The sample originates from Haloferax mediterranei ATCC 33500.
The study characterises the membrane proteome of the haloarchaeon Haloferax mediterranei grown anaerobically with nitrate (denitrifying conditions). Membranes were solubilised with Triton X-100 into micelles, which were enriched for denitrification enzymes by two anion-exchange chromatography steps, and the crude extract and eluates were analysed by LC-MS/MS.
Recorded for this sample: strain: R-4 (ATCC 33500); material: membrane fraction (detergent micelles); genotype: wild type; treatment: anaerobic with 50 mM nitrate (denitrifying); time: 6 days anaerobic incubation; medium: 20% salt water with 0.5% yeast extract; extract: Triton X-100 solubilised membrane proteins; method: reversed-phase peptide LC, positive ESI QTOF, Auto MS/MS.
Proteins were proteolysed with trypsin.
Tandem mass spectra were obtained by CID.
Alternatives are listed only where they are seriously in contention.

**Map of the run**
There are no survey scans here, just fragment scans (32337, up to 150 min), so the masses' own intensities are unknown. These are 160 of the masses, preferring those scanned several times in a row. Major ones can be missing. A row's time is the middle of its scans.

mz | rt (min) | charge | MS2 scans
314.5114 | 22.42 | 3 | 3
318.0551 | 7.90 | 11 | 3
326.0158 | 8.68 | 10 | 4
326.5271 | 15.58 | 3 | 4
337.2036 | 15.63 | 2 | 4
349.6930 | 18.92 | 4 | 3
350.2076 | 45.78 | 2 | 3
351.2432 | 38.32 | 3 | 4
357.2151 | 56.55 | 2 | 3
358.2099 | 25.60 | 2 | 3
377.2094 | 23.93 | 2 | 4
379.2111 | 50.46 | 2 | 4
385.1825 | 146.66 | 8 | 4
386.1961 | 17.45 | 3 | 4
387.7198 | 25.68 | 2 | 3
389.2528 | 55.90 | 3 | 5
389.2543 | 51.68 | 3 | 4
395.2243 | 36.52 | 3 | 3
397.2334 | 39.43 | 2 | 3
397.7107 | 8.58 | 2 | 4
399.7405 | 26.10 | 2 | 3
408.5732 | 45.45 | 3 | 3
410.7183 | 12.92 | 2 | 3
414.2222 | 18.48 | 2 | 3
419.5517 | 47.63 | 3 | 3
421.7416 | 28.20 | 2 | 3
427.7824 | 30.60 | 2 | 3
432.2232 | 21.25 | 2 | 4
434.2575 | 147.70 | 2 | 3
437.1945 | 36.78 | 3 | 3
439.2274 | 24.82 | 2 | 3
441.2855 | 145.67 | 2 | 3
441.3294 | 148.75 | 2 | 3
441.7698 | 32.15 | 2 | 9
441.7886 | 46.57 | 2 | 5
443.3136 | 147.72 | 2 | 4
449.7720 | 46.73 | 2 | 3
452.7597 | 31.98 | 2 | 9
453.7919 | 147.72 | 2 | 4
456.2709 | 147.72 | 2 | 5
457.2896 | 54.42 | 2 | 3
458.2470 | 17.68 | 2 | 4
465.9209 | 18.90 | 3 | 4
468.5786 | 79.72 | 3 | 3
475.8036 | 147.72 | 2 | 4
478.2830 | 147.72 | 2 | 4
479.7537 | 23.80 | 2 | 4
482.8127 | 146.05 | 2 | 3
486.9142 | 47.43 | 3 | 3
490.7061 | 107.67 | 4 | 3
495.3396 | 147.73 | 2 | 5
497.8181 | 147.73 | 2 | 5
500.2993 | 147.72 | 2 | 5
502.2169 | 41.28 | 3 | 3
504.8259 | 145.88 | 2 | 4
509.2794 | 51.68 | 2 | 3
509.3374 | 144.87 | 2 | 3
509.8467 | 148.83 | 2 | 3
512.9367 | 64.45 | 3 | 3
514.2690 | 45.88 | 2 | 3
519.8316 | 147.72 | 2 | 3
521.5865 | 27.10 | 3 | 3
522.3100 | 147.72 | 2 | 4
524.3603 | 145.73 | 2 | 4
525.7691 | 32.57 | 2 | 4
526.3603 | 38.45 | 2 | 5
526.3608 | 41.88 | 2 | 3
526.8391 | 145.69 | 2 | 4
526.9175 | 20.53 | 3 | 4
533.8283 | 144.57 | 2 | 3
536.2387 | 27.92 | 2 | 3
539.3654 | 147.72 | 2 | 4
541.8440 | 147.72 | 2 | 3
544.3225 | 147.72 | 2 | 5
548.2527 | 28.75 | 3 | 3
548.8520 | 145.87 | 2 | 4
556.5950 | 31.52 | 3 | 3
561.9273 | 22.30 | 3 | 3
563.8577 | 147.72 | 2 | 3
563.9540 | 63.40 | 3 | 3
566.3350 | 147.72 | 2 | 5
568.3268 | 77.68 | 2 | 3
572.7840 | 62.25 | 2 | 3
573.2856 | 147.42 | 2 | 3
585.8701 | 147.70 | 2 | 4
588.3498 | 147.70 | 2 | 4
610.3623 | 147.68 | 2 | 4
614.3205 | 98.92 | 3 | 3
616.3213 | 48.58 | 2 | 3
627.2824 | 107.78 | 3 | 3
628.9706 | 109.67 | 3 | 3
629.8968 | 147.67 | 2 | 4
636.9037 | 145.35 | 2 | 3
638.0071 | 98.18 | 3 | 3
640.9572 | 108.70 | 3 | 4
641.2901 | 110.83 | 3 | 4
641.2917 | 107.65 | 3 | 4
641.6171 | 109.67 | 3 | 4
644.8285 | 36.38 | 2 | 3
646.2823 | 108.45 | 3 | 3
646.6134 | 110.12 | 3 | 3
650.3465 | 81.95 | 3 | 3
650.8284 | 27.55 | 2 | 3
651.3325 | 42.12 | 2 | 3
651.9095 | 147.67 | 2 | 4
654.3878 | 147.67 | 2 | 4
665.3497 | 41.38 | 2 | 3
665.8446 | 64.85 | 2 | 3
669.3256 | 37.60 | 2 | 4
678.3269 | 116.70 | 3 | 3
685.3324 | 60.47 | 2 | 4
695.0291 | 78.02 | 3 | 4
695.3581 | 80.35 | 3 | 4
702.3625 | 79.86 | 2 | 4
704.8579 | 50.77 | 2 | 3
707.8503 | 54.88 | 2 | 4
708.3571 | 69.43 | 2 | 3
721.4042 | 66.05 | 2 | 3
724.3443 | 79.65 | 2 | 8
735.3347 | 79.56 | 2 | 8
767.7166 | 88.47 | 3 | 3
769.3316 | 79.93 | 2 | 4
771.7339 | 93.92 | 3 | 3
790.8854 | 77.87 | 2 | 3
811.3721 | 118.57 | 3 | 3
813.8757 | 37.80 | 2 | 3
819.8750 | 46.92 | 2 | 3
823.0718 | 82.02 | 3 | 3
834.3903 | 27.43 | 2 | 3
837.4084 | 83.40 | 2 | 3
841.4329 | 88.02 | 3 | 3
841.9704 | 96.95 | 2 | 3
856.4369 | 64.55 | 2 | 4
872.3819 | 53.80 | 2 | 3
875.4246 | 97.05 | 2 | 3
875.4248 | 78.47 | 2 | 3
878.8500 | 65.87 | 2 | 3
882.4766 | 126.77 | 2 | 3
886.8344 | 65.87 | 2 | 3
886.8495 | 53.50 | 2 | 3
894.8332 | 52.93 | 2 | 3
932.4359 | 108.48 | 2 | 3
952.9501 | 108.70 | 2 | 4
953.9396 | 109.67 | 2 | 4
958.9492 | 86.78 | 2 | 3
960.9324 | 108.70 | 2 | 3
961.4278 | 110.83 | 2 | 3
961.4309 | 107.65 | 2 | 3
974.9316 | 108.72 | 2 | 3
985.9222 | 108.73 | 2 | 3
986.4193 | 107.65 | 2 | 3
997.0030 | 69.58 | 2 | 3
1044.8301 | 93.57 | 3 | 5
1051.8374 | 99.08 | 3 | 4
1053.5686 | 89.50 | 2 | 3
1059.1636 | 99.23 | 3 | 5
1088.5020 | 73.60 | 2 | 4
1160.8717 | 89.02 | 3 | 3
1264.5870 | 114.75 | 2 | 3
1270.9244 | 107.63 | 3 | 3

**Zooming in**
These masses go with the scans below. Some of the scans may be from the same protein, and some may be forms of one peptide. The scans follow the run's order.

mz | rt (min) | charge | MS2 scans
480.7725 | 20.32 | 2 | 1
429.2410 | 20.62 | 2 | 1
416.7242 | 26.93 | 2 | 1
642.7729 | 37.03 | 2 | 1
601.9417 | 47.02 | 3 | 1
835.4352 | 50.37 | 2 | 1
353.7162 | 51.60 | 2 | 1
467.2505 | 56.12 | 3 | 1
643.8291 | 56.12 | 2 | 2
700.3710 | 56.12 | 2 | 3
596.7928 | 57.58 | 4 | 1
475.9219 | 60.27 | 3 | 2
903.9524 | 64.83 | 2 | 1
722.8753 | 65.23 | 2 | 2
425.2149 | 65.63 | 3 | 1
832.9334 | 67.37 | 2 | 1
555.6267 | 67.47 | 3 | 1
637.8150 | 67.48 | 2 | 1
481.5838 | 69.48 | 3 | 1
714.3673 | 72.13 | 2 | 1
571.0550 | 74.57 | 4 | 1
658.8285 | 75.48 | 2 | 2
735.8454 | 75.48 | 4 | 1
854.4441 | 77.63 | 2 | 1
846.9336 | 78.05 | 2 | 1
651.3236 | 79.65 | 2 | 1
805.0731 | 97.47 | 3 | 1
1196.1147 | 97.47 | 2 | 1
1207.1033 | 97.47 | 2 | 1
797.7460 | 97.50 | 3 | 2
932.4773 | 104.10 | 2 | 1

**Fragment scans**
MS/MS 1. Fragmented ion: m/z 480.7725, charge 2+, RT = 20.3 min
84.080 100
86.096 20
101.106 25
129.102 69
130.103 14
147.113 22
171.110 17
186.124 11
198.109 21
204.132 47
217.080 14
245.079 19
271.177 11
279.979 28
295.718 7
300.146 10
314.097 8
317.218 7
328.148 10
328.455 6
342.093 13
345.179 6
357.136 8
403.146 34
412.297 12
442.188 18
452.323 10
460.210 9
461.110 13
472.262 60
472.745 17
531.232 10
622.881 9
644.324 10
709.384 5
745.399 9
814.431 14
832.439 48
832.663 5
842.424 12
Peak annotations:
147.113 y_1
204.132 y_2
317.218 y_3
745.399 y_7
832.439 y_8
345.179 b_3
460.210 b_4
531.232 b_5
644.324 b_6
814.431 b_8
129.102 y_1-H2O
186.124 y_2-H2O
328.148 b_3-NH3
442.188 b_4-H2O
101.106 a_1
472.262 p-NH3++
403.146 SEDA internal
84.080 immonium K-NH3
86.096 immonium L/I
Proposed sequence: KSEDAILGK, high, 99%
Source protein: Nitrous-oxide reductase (nosZ, I3R9L6)

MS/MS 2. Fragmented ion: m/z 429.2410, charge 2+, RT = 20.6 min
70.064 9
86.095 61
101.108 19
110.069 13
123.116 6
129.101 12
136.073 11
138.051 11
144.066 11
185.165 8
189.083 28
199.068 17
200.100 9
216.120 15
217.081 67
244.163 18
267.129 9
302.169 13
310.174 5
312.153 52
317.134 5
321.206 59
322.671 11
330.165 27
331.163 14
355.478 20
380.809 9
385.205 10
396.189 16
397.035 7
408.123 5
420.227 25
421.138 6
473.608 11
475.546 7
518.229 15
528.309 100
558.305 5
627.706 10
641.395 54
Peak annotations:
244.163 y_2
528.309 y_5
641.395 y_6
321.206 y_6++
217.081 b_2
330.165 b_3
129.101 y_1-H2O
199.068 b_2-H2O
312.153 b_3-H2O
189.083 a_2
302.169 a_3
420.227 p-H2O++
70.064 immonium P
86.095 immonium L/I
101.108 immonium K
Proposed sequence: DTIVGQPK, fairly high, 90%
Source protein: Nitrous-oxide reductase (nosZ, I3R9L6)

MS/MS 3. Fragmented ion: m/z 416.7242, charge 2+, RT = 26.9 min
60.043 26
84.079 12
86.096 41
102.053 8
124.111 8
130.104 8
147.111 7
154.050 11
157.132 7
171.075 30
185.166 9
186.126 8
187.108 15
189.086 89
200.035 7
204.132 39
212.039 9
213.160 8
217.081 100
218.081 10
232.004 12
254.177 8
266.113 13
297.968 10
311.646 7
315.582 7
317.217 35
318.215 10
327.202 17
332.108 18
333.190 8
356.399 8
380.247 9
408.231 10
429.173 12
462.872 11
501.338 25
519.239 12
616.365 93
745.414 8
Compared with scan 1, the neutral mass is about 128.10 Da lighter. The peaks in common include scan 1's y_1, y_2 and y_3. Shifted by that mass: that scan's b_3 to 217.081 (b_2 here), b_4 to 332.108 (b_3 here).
Peak annotations:
147.111 y_1
204.132 y_2
317.217 y_3
501.338 y_5
616.365 y_6
217.081 b_2
332.108 b_3
187.108 y_2-NH3
189.086 a_2
84.079 immonium K-NH3
86.096 immonium L/I
102.053 immonium E
Proposed sequence: SEDAILGK, high, 99%
Source protein: Nitrous-oxide reductase (nosZ, I3R9L6)

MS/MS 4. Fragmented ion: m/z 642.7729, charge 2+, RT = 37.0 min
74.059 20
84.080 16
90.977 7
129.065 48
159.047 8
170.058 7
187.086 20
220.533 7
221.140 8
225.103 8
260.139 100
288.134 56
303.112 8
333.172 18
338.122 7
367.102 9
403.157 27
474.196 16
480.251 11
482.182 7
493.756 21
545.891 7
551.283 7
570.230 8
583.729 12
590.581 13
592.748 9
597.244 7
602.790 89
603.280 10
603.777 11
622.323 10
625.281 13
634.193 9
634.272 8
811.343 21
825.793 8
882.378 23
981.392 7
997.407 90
Peak annotations:
333.172 y_3
625.281 y_5
811.343 y_7
882.378 y_8
997.407 y_9
288.134 b_2
403.157 b_3
474.196 b_4
583.729 y_10-NH3++
74.059 a_1
260.139 a_2
84.080 immonium K-NH3
Proposed sequence: TWDAADYEGEK, high, 99%
Source protein: Nitrous-oxide reductase (nosZ, I3R9L6)

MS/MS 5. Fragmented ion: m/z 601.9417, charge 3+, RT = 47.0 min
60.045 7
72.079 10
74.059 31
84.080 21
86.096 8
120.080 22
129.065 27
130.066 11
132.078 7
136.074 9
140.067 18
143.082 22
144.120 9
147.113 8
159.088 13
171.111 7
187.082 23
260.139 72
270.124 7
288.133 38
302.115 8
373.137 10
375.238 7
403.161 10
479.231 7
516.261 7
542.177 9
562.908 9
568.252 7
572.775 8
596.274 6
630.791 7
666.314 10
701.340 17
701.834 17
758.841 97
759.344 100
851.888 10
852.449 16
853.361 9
Relative to scan 4, this peptide measures about 519.27 Da heavier. Recurring here: that scan's b_2 and b_3. Shifted by that mass: scan 4's y_3 to 852.449 (y_7 here).
Peak annotations:
147.113 y_1
74.059 y_1++
852.449 y_7
572.775 y_9++
701.340 y_12++
758.841 y_13++
851.888 y_14++
288.133 b_2
403.161 b_3
270.124 b_2-H2O
260.139 a_2
596.274 p-NH3+++
143.082 AA internal
302.115 WD internal
373.137 DAAD internal
72.079 immonium V
84.080 immonium K-NH3
136.074 immonium Y
759.344 y_13++ isotope
Proposed sequence: TWDAADYEGEKEYVK, fairly high, 90%
Source protein: Nitrous-oxide reductase (nosZ, I3R9L6)

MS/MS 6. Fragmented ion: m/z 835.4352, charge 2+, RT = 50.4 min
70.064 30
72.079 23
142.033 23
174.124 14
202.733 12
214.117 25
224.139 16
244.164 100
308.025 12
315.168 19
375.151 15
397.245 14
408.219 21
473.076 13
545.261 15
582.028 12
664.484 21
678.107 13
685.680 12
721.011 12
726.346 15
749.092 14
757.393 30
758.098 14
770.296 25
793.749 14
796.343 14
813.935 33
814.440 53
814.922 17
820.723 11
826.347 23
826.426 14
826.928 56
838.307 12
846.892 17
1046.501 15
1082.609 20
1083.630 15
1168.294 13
Peak annotations: none
Proposed sequence: unknown

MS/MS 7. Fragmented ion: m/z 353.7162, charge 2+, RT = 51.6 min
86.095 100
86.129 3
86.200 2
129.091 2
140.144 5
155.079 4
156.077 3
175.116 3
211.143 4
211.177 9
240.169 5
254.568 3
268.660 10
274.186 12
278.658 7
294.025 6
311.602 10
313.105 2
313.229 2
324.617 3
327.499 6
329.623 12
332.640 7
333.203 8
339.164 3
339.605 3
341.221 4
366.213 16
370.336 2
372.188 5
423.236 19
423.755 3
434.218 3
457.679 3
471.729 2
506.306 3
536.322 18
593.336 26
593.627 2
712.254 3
Peak annotations:
156.077 y_1
366.213 y_3
423.236 y_4
536.322 y_5
268.660 y_5++
593.336 y_6
341.221 b_4
211.143 PL internal
86.095 immonium L/I
Proposed sequence: LGLGPLH, fairly high, 95%
Source protein: Nitrous-oxide reductase (nosZ, I3R9L6)

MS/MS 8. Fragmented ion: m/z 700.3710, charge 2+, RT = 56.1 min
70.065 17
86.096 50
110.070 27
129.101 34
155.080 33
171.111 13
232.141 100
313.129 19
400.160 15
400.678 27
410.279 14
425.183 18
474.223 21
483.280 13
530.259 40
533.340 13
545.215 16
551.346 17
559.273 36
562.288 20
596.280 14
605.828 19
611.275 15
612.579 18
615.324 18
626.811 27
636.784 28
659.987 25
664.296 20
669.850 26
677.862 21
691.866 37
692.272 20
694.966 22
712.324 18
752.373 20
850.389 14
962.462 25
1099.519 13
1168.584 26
Peak annotations:
232.141 y_2
611.275 y_5
712.324 y_6
962.462 y_8
530.259 y_9++
615.324 y_11++
171.111 b_2
551.346 b_6
1168.584 b_11
1099.519 y_10-NH3
533.340 b_6-H2O
691.866 p-NH3++
155.080 GP internal
70.065 immonium P
86.096 immonium L/I
110.070 immonium H
Proposed sequence: LGLGPLHTTYDGR, high, 99%
Source protein: Nitrous-oxide reductase (nosZ, I3R9L6)

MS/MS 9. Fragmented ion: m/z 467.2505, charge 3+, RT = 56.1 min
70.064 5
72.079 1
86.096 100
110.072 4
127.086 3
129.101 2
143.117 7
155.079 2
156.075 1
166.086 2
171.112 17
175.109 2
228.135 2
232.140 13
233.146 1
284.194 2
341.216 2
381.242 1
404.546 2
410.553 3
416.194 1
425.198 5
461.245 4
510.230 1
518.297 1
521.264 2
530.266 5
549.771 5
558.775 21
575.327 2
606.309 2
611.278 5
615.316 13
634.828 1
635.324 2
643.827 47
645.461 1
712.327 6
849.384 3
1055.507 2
Same neutral mass as scan 8, at another charge and at about the same time. Shared peaks include scan 8's b_2, y_2, y_5, y_6, y_9++ and y_11++.
Peak annotations:
232.140 y_2
510.230 y_4
611.278 y_5
712.327 y_6
849.384 y_7
425.198 y_7++
530.266 y_9++
558.775 y_10++
615.316 y_11++
643.827 y_12++
171.112 b_2
284.194 b_3
341.216 b_4
416.194 y_7-H2O++
521.264 y_9-H2O++
549.771 y_10-H2O++
606.309 y_11-H2O++
634.828 y_12-H2O++
143.117 a_2
461.245 p-H2O+++
127.086 GP-CO internal
155.079 GP internal
228.135 GLG internal
70.064 immonium P
86.096 immonium L/I
110.072 immonium H
Proposed sequence: LGLGPLHTTYDGR, high, 99%
Source protein: Nitrous-oxide reductase (nosZ, I3R9L6)

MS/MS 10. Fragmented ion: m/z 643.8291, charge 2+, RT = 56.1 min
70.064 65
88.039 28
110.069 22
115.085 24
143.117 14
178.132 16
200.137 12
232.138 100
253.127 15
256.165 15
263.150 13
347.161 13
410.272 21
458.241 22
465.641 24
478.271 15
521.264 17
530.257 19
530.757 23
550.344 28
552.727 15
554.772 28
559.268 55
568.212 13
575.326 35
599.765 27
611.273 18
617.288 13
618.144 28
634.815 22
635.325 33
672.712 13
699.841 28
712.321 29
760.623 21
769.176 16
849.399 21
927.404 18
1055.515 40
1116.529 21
Relative to scan 8, the neutral mass is about 113.08 Da lighter. Shared peaks include scan 8's y_2, y_5, y_6 and y_9++. Shifted by that mass: scan 8's b_11 to 1055.515 (b_10 here).
Peak annotations:
232.138 y_2
347.161 y_3
611.273 y_5
712.321 y_6
849.399 y_7
530.257 y_9++
1116.529 y_10
575.326 b_6
1055.515 b_10
521.264 y_9-H2O++
143.117 a_2
200.137 a_3
634.815 p-H2O++
635.325 p-NH3++
70.064 immonium P
88.039 immonium D
110.069 immonium H
530.757 y_9++ isotope
Proposed sequence: GLGPLHTTYDGR, high, 99%
Source protein: Nitrous-oxide reductase (nosZ, I3R9L6)

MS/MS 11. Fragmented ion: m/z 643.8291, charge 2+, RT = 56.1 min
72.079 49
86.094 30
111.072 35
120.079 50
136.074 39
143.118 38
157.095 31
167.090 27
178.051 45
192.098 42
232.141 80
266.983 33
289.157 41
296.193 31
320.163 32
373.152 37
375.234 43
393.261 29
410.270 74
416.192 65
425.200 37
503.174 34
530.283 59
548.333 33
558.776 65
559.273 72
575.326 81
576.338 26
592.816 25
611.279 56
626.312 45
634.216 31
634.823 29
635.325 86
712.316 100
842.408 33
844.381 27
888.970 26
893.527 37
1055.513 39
The same precursor as scan 10 and at about the same time. The peaks in common include that scan's b_6, b_10, y_2, y_5 and y_6.
Peak annotations:
232.141 y_2
611.279 y_5
712.316 y_6
425.200 y_7++
558.776 y_10++
575.326 b_6
1055.513 b_10
416.192 y_7-H2O++
143.118 a_2
634.823 p-H2O++
635.325 p-NH3++
86.094 immonium L/I
136.074 immonium Y
559.273 y_10++ isotope
Proposed sequence: GLGPLHTTYDGR, medium, 70%
Source protein: Nitrous-oxide reductase (nosZ, I3R9L6), if the peptide is right

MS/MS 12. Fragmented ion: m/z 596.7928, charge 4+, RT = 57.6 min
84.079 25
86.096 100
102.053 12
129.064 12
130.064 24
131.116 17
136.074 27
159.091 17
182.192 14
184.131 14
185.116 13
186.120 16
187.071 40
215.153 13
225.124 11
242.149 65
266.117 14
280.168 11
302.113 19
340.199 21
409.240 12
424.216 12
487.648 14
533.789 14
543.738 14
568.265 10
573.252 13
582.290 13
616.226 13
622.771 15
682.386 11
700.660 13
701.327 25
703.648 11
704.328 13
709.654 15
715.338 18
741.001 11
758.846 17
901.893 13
Peak annotations:
409.240 y_3
701.327 y_12++
758.846 y_13++
568.265 y_14+++
242.149 b_2
682.386 b_6
225.124 b_2-NH3
340.199 PAK(+43.01) internal
84.079 immonium K-NH3
86.096 immonium L/I
136.074 immonium Y
159.091 immonium W
Proposed sequence: IQPAK(+43.01)TWDAADYEGEKEYVK, very low, 35%
Source protein: Nitrous-oxide reductase (nosZ, I3R9L6), if the peptide is right

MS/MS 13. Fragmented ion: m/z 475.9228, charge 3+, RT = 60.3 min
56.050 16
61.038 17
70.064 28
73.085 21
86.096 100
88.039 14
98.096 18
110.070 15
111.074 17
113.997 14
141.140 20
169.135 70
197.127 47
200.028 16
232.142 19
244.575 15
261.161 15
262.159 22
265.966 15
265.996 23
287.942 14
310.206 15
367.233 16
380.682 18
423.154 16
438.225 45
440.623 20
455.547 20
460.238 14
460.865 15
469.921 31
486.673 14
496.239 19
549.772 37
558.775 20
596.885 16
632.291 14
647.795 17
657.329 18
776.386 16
Peak annotations: none
Proposed sequence: unknown

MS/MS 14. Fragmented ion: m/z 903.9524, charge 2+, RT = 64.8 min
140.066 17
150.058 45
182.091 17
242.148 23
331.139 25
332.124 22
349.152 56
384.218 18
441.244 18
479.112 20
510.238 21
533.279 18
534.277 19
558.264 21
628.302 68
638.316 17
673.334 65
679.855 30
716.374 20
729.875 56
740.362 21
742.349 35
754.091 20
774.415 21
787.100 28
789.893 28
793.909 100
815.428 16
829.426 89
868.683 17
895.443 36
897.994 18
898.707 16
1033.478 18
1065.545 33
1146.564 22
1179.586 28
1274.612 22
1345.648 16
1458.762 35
Peak annotations:
150.058 y_1
349.152 y_3
533.279 y_5
774.415 y_7
1065.545 y_10
1179.586 y_11
740.362 y_13++
789.893 y_14++
628.302 b_5
742.349 b_6
1033.478 b_9
1146.564 b_10
1274.612 b_11
1345.648 b_12
673.334 b_12++
1458.762 b_13
729.875 b_13++
793.909 b_14++
829.426 b_15++
331.139 y_3-H2O
332.124 y_3-NH3
895.443 p-NH3++
242.148 IQ internal
441.244 QAIQ internal
Proposed sequence: IDVHYNPGHIQAIQAM, high, 99%
Source protein: Nitrous-oxide reductase (nosZ, I3R9L6)

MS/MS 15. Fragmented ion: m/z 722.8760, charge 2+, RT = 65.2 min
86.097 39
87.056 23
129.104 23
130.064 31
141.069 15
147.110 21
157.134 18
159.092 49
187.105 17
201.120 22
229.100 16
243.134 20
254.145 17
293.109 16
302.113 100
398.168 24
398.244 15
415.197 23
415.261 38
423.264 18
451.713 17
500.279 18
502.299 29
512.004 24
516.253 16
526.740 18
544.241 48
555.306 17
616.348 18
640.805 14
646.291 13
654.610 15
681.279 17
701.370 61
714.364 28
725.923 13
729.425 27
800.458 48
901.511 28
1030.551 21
Peak annotations:
147.110 y_1
415.261 y_3
502.299 y_4
616.348 y_5
729.425 y_6
800.458 y_7
901.511 y_8
1030.551 y_9
302.113 b_2
415.197 b_3
544.241 b_4
398.244 y_3-NH3
640.805 b_11-H2O++
714.364 p-NH3++
243.134 IE internal
86.097 immonium L/I
87.056 immonium N
159.092 immonium W
Proposed sequence: WDIETAINSPK(+43.01)K, fairly high, 90%
Source protein: Nitrous-oxide reductase (nosZ, I3R9L6)

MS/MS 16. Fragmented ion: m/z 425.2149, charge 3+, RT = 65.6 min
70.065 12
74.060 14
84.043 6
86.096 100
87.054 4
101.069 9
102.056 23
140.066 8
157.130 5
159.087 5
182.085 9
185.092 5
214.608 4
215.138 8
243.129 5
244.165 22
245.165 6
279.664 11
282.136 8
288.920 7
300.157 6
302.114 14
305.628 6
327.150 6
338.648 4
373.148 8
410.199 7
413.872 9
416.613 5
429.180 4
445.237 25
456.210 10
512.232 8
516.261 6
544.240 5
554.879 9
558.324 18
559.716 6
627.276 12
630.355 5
Against scan 15, the neutral mass is about 171.11 Da lighter. The peaks in common include scan 15's b_2 and b_4. Moved by the same mass: scan 15's y_5 to 445.237 (y_4 here), y_6 to 558.324 (y_5 here).
Peak annotations:
74.060 y_1++
244.165 y_2
445.237 y_4
558.324 y_5
279.664 y_5++
302.114 b_2
544.240 b_4
214.608 y_4-NH3++
627.276 b_5-H2O
185.092 SP internal
70.065 immonium P
84.043 immonium E-H2O
86.096 immonium L/I
87.054 immonium N
102.056 immonium E
Proposed sequence: WDIETAINSPK, fairly high, 90%
Source protein: Nitrous-oxide reductase (nosZ, I3R9L6)

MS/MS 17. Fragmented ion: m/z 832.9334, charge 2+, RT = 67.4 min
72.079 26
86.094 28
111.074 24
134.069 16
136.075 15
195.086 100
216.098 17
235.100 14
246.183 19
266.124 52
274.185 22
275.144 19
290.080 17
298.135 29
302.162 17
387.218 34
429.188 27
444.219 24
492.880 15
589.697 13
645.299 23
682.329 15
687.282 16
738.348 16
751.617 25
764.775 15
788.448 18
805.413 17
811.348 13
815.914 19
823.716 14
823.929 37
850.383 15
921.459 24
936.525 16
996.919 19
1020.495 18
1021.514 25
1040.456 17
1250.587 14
Peak annotations:
246.183 y_2
788.448 y_7
195.086 b_2
266.124 b_3
429.188 b_4
823.929 p-H2O++
72.079 immonium V
86.094 immonium L/I
136.075 immonium Y
Proposed sequence: GHAYTSLFIDSQVVK, fairly high, 90%
Source protein: Nitrous-oxide reductase (nosZ, I3R9L6)

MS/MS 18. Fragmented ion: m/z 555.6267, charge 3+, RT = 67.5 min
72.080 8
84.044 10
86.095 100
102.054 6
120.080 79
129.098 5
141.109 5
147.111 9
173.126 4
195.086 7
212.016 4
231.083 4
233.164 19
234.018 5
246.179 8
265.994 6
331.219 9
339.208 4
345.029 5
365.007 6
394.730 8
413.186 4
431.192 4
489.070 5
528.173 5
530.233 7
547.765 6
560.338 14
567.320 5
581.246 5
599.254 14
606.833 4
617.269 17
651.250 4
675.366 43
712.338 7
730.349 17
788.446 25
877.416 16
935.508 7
The same neutral mass as scan 17, in a different charge state and at about the same time. The peaks in common include that scan's b_2, y_2 and y_7.
Peak annotations:
147.111 y_1
246.179 y_2
173.126 y_3++
560.338 y_5
675.366 y_6
788.446 y_7
394.730 y_7++
935.508 y_8
195.086 b_2
530.233 b_5
617.269 b_6
730.349 b_7
877.416 b_8
599.254 b_6-H2O
712.338 b_7-H2O
72.080 immonium V
84.044 immonium Q-NH3
86.095 immonium L/I
120.080 immonium F
Proposed sequence: GHAYTSLFIDSQVVK, high, 99%
Source protein: Nitrous-oxide reductase (nosZ, I3R9L6)

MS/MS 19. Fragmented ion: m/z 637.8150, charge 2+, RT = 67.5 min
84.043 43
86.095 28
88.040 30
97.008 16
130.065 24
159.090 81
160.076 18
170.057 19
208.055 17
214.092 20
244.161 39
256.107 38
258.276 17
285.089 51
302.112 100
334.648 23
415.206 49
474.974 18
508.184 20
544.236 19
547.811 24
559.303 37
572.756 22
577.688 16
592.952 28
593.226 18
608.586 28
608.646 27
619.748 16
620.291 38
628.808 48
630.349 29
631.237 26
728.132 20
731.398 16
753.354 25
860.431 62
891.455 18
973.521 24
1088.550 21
Relative to scan 16, the neutral mass is about 0.99 Da heavier. Shared peaks include that scan's b_2 and b_4. Moved by the same mass: that scan's y_5 to 559.303.
Peak annotations:
559.303 y_5
630.349 y_6
731.398 y_7
860.431 y_8
973.521 y_9
1088.550 y_10
302.112 b_2
544.236 b_4
628.808 p-H2O++
84.043 immonium E-H2O
86.095 immonium L/I
88.040 immonium D
159.090 immonium W
Proposed sequence: WDIETAIN(+0.98)SPK, fairly high, 90%
Source protein: Nitrous-oxide reductase (nosZ, I3R9L6)

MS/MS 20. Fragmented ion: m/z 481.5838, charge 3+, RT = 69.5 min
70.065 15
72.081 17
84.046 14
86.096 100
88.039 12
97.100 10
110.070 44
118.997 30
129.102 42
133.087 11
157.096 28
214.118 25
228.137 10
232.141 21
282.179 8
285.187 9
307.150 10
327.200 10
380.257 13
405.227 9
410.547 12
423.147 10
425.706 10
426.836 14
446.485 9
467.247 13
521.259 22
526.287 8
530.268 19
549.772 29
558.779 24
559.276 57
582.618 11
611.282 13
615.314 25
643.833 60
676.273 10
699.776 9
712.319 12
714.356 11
Compared with scan 9, the neutral mass is about 43.00 Da heavier. Recurring here: scan 9's y_2, y_5, y_6, y_9++, y_10++, y_11++ and y_12++. Shifted by that mass: that scan's b_2 to 214.118, b_3 to 327.200.
Peak annotations:
232.141 y_2
611.282 y_5
712.319 y_6
530.268 y_9++
558.779 y_10++
615.314 y_11++
410.547 y_11+++
643.833 y_12++
157.096 b_1
214.118 b_2
327.200 b_3
521.259 y_9-H2O++
549.772 y_10-H2O++
129.102 a_1
228.137 GLG internal
405.227 GPLH internal
70.065 immonium P
86.096 immonium L/I
88.039 immonium D
110.070 immonium H
Proposed sequence: (+43.01)-LGLGPLHTTYDGR, medium, 80%
Source protein: Nitrous-oxide reductase (nosZ, I3R9L6), if the peptide is right

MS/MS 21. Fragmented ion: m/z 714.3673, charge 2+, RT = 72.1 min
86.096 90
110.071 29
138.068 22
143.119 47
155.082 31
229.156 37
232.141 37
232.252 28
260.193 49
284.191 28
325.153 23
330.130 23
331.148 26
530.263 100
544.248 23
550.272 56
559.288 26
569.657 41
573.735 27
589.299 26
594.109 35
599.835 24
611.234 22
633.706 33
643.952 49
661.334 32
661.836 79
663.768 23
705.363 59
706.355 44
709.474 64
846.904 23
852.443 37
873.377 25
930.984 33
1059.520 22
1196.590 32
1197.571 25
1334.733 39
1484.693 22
Peak annotations: none
Proposed sequence: unknown

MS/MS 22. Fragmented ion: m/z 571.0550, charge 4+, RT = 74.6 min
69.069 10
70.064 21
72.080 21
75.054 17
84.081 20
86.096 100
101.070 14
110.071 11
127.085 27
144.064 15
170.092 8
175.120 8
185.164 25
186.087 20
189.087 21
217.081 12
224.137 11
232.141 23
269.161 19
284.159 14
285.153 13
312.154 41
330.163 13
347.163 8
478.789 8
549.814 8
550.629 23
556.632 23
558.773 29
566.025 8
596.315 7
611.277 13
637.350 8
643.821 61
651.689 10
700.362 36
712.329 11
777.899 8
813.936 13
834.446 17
Compared with scan 9, the neutral mass is about 881.46 Da heavier. Shared peaks include that scan's y_2, y_5, y_6, y_10++ and y_12++.
Peak annotations:
175.120 y_1
232.141 y_2
347.163 y_3
611.277 y_5
712.329 y_6
558.773 y_10++
643.821 y_12++
700.362 y_13++
834.446 y_15++
556.632 y_15+++
217.081 b_2
330.163 b_3
312.154 b_3-H2O
596.315 b_6-H2O
189.087 a_2
186.087 GQ internal
269.161 PK(+43.01) internal
285.153 VGQ internal
70.064 immonium P
72.080 immonium V
86.096 immonium L/I
101.070 immonium Q
110.071 immonium H
Proposed sequence: DTIVGQPK(+43.01)LGLGPLHTTYDGR, fairly high, 90%
Source protein: Nitrous-oxide reductase (nosZ, I3R9L6)

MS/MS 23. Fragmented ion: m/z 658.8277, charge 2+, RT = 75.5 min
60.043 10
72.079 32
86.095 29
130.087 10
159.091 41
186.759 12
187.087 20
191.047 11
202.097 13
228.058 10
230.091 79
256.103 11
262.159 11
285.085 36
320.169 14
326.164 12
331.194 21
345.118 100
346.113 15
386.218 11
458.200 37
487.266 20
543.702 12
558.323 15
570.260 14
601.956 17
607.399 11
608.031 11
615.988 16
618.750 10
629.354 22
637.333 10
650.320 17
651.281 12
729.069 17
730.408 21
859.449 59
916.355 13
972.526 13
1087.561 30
Peak annotations:
331.194 y_3
558.323 y_5
629.354 y_6
730.408 y_7
859.449 y_8
972.526 y_9
1087.561 y_10
230.091 b_1
345.118 b_2
458.200 b_3
130.087 y_1-NH3
202.097 a_1
650.320 p-NH3++
86.095 immonium L/I
159.091 immonium W
Proposed sequence: (+43.01)-WDIETAINSPK, fairly high, 90%
Source protein: Nitrous-oxide reductase (nosZ, I3R9L6)

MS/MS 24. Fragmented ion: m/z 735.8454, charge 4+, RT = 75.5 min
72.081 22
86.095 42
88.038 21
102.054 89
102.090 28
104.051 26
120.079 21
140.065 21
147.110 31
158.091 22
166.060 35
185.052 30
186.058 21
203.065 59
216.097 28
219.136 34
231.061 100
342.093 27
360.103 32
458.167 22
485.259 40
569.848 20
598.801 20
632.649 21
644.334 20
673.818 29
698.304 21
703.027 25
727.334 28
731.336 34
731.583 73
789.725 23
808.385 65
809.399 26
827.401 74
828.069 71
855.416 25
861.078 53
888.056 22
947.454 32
Peak annotations:
147.110 y_1
485.259 y_9++
947.454 y_17++
808.385 y_22+++
827.401 y_23+++
861.078 y_24+++
231.061 b_2
360.103 b_3
855.416 y_8-NH3
342.093 b_3-H2O
88.038 a_1
203.065 a_2
731.336 p-H2O++++
731.583 p-NH3++++
216.097 TGG internal
72.081 immonium V
86.095 immonium L/I
102.054 immonium E
104.051 immonium M
120.079 immonium F
Proposed sequence: DDETGGMELVSDHPVYPEPHDAIFAAK, fairly high, 90%
Source protein: Nitrous-oxide reductase (nosZ, I3R9L6)

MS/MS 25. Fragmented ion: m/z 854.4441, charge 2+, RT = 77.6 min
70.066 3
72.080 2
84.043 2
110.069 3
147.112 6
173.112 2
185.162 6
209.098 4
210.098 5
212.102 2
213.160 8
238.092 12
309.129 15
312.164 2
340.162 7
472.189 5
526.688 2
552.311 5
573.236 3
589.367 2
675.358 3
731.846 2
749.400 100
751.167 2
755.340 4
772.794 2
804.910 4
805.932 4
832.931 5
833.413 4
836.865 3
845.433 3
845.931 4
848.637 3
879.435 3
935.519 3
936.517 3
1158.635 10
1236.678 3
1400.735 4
Against scan 18, the neutral mass is about 43.02 Da heavier. The peaks in common include that scan's y_1, y_6 and y_8. Moved by the same mass: that scan's b_5 to 573.236.
Peak annotations:
147.112 y_1
675.358 y_6
935.519 y_8
1236.678 y_11
238.092 b_2
309.129 b_3
472.189 b_4
573.236 b_5
731.846 b_13++
755.340 b_7-H2O
210.098 a_2
845.433 p-H2O++
845.931 p-NH3++
72.080 immonium V
84.043 immonium Q-NH3
110.069 immonium H
936.517 y_8 isotope
Proposed sequence: (+43.01)-GHAYTSLFIDSQVVK, fairly high, 90%
Source protein: Nitrous-oxide reductase (nosZ, I3R9L6)

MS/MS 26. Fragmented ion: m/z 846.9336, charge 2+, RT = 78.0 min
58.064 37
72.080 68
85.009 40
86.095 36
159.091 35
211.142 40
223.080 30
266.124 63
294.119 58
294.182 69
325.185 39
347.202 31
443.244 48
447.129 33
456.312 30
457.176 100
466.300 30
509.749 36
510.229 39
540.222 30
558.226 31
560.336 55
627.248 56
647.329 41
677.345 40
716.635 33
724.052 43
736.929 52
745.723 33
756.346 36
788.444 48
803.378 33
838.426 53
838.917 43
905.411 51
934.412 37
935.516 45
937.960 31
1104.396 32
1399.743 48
Relative to scan 18, the neutral mass is about 27.99 Da heavier. Recurring here: scan 18's y_5, y_7 and y_8. Shifted by that mass: that scan's b_2 to 223.080, b_5 to 558.226, b_8 to 905.411.
Peak annotations:
560.336 y_5
788.444 y_7
935.516 y_8
1399.743 y_12
223.080 b_2
294.119 b_3
457.176 b_4
558.226 b_5
905.411 b_8
509.749 b_9++
540.222 b_5-H2O
627.248 b_6-H2O
266.124 a_3
838.426 p-NH3++
72.080 immonium V
86.095 immonium L/I
Proposed sequence: (+27.99)-GHAYTSLFIDSQVVK, fairly high, 90%
Source protein: Nitrous-oxide reductase (nosZ, I3R9L6)

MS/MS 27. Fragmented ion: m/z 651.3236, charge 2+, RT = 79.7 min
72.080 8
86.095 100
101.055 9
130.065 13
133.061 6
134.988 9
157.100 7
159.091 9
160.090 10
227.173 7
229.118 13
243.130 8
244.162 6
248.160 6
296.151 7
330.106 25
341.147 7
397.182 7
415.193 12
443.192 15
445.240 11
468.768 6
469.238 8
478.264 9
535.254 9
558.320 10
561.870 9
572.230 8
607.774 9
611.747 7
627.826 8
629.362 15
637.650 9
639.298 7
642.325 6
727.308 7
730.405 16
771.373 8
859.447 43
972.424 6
Compared with scan 16, the neutral mass is about 28.01 Da heavier. The peaks in common include that scan's y_2, y_4 and y_5.
Peak annotations:
244.162 y_2
445.240 y_4
558.320 y_5
629.362 y_6
730.405 y_7
859.447 y_8
330.106 b_2
443.192 b_3
572.230 b_4
478.264 y_9-NH3++
415.193 a_3
229.118 DI internal
243.130 IE internal
86.095 immonium L/I
159.091 immonium W
Proposed sequence: (+27.99)-WDIETAINSPK, fairly high, 90%
Source protein: Nitrous-oxide reductase (nosZ, I3R9L6)

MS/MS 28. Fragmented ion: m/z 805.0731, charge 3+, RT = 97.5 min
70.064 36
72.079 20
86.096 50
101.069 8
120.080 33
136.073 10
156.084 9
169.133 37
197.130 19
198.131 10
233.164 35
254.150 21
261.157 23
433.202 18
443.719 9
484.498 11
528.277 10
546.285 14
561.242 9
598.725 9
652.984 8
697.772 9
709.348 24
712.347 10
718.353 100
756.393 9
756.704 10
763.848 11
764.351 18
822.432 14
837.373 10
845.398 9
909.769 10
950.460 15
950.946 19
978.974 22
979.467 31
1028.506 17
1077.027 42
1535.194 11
Peak annotations:
433.202 y_4
546.285 y_5
709.348 y_6
822.432 y_7
763.848 y_13++
845.398 y_14++
950.460 y_16++
978.974 y_17++
1028.506 y_18++
1077.027 y_19++
718.353 y_19+++
261.157 b_2
528.277 y_5-H2O
233.164 a_2
169.133 PV-CO internal
197.130 PV internal
254.150 PVG internal
70.064 immonium P
72.079 immonium V
86.096 immonium L/I
101.069 immonium Q
120.080 immonium F
136.073 immonium Y
764.351 y_13++ isotope
979.467 y_17++ isotope
Proposed sequence: FLPVGPIYPDNDQLIYIGNDK with a sodium ion in place of a proton (+21.982 Da); the site is not settled, fairly high, 90%
Source protein: Nitrous-oxide reductase (nosZ, I3R9L6)

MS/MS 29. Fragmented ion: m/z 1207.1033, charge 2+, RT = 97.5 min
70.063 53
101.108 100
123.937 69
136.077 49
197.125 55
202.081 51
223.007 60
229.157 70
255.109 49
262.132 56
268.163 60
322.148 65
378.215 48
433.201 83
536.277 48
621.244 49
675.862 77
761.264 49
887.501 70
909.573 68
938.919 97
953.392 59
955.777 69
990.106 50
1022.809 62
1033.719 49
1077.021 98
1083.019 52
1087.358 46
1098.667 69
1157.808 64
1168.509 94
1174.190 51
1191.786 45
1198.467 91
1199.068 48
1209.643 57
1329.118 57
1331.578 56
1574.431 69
Peak annotations:
433.201 y_4
1077.021 y_19++
887.501 b_8
70.063 immonium P
101.108 immonium K
136.077 immonium Y
Proposed sequence: FLPVGPIYPDNDQLIYIGNDK plus a sodium ion in place of a proton (+21.982 Da), site not determined, low, 40%
Source protein: Nitrous-oxide reductase (nosZ, I3R9L6), if the peptide is right

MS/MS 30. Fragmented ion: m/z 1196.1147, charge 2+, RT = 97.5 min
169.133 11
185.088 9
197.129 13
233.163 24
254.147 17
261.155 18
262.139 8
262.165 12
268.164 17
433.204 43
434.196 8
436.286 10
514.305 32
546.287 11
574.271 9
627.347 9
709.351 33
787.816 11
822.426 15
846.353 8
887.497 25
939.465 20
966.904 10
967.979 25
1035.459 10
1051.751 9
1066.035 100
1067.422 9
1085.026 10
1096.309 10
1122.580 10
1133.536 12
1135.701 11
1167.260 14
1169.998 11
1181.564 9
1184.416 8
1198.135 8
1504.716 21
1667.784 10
Against scan 28, this peptide measures about 21.98 Da lighter. The peaks in common include that scan's b_2, y_4, y_5, y_6 and y_7. Moved by the same mass, divided by the ion's charge: that scan's y_16++ to 939.465, y_17++ to 967.979, y_19++ to 1066.035.
Peak annotations:
262.139 y_2
433.204 y_4
546.287 y_5
709.351 y_6
822.426 y_7
1504.716 y_13
1667.784 y_14
939.465 y_16++
967.979 y_17++
1066.035 y_19++
1122.580 y_20++
261.155 b_2
514.305 b_5
887.497 b_8
233.163 a_2
169.133 PV-CO internal
197.129 PV internal
254.147 PVG internal
268.164 GPI internal
627.347 PVGPIY internal
Proposed sequence: FLPVGPIYPDNDQLIYIGNDK, high, 99%
Source protein: Nitrous-oxide reductase (nosZ, I3R9L6)

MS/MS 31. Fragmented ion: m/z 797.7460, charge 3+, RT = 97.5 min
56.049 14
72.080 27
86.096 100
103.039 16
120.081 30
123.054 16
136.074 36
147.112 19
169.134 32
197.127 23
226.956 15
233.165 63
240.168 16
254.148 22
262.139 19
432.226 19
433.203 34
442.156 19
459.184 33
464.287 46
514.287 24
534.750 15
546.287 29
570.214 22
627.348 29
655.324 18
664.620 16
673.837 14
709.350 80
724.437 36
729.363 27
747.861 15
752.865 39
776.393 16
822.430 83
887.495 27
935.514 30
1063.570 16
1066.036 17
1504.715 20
Same neutral mass as scan 30, in a different charge state and at about the same time. The peaks in common include scan 30's b_8, y_2, y_4, y_5, y_6, y_7, y_13 and y_19++.
Peak annotations:
147.112 y_1
262.139 y_2
433.203 y_4
546.287 y_5
709.350 y_6
822.430 y_7
935.514 y_8
1063.570 y_9
1504.715 y_13
752.865 y_13++
1066.036 y_19++
724.437 b_7
887.495 b_8
233.165 a_2
169.134 PV-CO internal
197.127 PV internal
254.148 PVG internal
442.156 PDND internal
464.287 PVGPI internal
570.214 PDNDQ internal
627.348 PVGPIY internal
72.080 immonium V
86.096 immonium L/I
120.081 immonium F
136.074 immonium Y
Proposed sequence: FLPVGPIYPDNDQLIYIGNDK, high, 99%
Source protein: Nitrous-oxide reductase (nosZ, I3R9L6)

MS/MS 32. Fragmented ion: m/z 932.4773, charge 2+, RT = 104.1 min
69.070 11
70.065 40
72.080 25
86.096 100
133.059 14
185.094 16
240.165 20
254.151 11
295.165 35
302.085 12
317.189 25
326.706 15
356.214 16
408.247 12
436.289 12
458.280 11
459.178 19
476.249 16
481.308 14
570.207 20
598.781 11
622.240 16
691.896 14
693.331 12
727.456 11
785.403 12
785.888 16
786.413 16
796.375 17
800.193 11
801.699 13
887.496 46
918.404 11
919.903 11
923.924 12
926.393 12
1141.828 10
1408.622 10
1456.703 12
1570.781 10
Peak annotations:
295.165 y_2
408.247 y_3
887.496 b_8
1456.703 b_13
254.151 PVG internal
70.065 immonium P
72.080 immonium V
86.096 immonium L/I
Proposed sequence: FLPVGPIYPDNDQLIY, low, 60%
Source protein: Nitrous-oxide reductase (nosZ, I3R9L6), if the peptide is right

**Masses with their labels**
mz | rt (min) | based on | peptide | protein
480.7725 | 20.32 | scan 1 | KSEDAILGK | nosZ
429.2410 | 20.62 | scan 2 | DTIVGQPK | nosZ
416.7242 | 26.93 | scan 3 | SEDAILGK | nosZ
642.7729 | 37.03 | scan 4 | TWDAADYEGEK | nosZ
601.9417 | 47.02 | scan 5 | TWDAADYEGEKEYVK | nosZ
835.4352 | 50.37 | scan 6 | unknown | -
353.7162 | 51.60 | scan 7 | LGLGPLH | nosZ
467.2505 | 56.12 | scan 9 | LGLGPLHTTYDGR | nosZ
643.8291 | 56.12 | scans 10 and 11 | GLGPLHTTYDGR | nosZ
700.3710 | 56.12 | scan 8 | LGLGPLHTTYDGR | nosZ
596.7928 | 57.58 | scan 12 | IQPAK(+43.01)TWDAADYEGEKEYVK (only a guess) | nosZ, if the peptide is right
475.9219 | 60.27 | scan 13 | unknown | -
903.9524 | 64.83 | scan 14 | IDVHYNPGHIQAIQAM | nosZ
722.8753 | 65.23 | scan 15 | WDIETAINSPK(+43.01)K | nosZ
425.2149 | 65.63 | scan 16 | WDIETAINSPK | nosZ
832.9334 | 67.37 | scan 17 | GHAYTSLFIDSQVVK | nosZ
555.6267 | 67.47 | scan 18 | GHAYTSLFIDSQVVK | nosZ
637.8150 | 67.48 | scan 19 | WDIETAIN(+0.98)SPK | nosZ
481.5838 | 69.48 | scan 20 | (+43.01)-LGLGPLHTTYDGR (uncertain) | nosZ, if the peptide is right
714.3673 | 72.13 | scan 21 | unknown | -
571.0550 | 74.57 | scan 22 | DTIVGQPK(+43.01)LGLGPLHTTYDGR | nosZ
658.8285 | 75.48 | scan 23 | (+43.01)-WDIETAINSPK | nosZ
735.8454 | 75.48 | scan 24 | DDETGGMELVSDHPVYPEPHDAIFAAK | nosZ
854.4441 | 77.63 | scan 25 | (+43.01)-GHAYTSLFIDSQVVK | nosZ
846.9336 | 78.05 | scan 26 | (+27.99)-GHAYTSLFIDSQVVK | nosZ
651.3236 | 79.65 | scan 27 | (+27.99)-WDIETAINSPK | nosZ
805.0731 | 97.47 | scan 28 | FLPVGPIYPDNDQLIYIGNDK and a sodium ion in place of a proton (+21.982 Da), position not fixed by the fragments | nosZ
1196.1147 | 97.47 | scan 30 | FLPVGPIYPDNDQLIYIGNDK | nosZ
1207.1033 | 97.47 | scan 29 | FLPVGPIYPDNDQLIYIGNDK and a sodium ion in place of a proton (+21.982 Da), position not fixed by the fragments (only a guess) | nosZ, if the peptide is right
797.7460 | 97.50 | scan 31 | FLPVGPIYPDNDQLIYIGNDK | nosZ
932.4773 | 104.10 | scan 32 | FLPVGPIYPDNDQLIY (uncertain) | nosZ, if the peptide is right

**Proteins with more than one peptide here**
- Scans 1, 2, 3, 4, 5, 7, 8, 9, 10, 14, 15, 16, 17, 18, 19, 22, 23, 24, 25, 26, 27, 28, 30 and 31: 15 peptides of Nitrous-oxide reductase (nosZ, I3R9L6). These scans cover residues 401-472, 492-539 and 547-561 of its 670 residues. Scans 11, 12, 20, 29 and 32 may belong here too.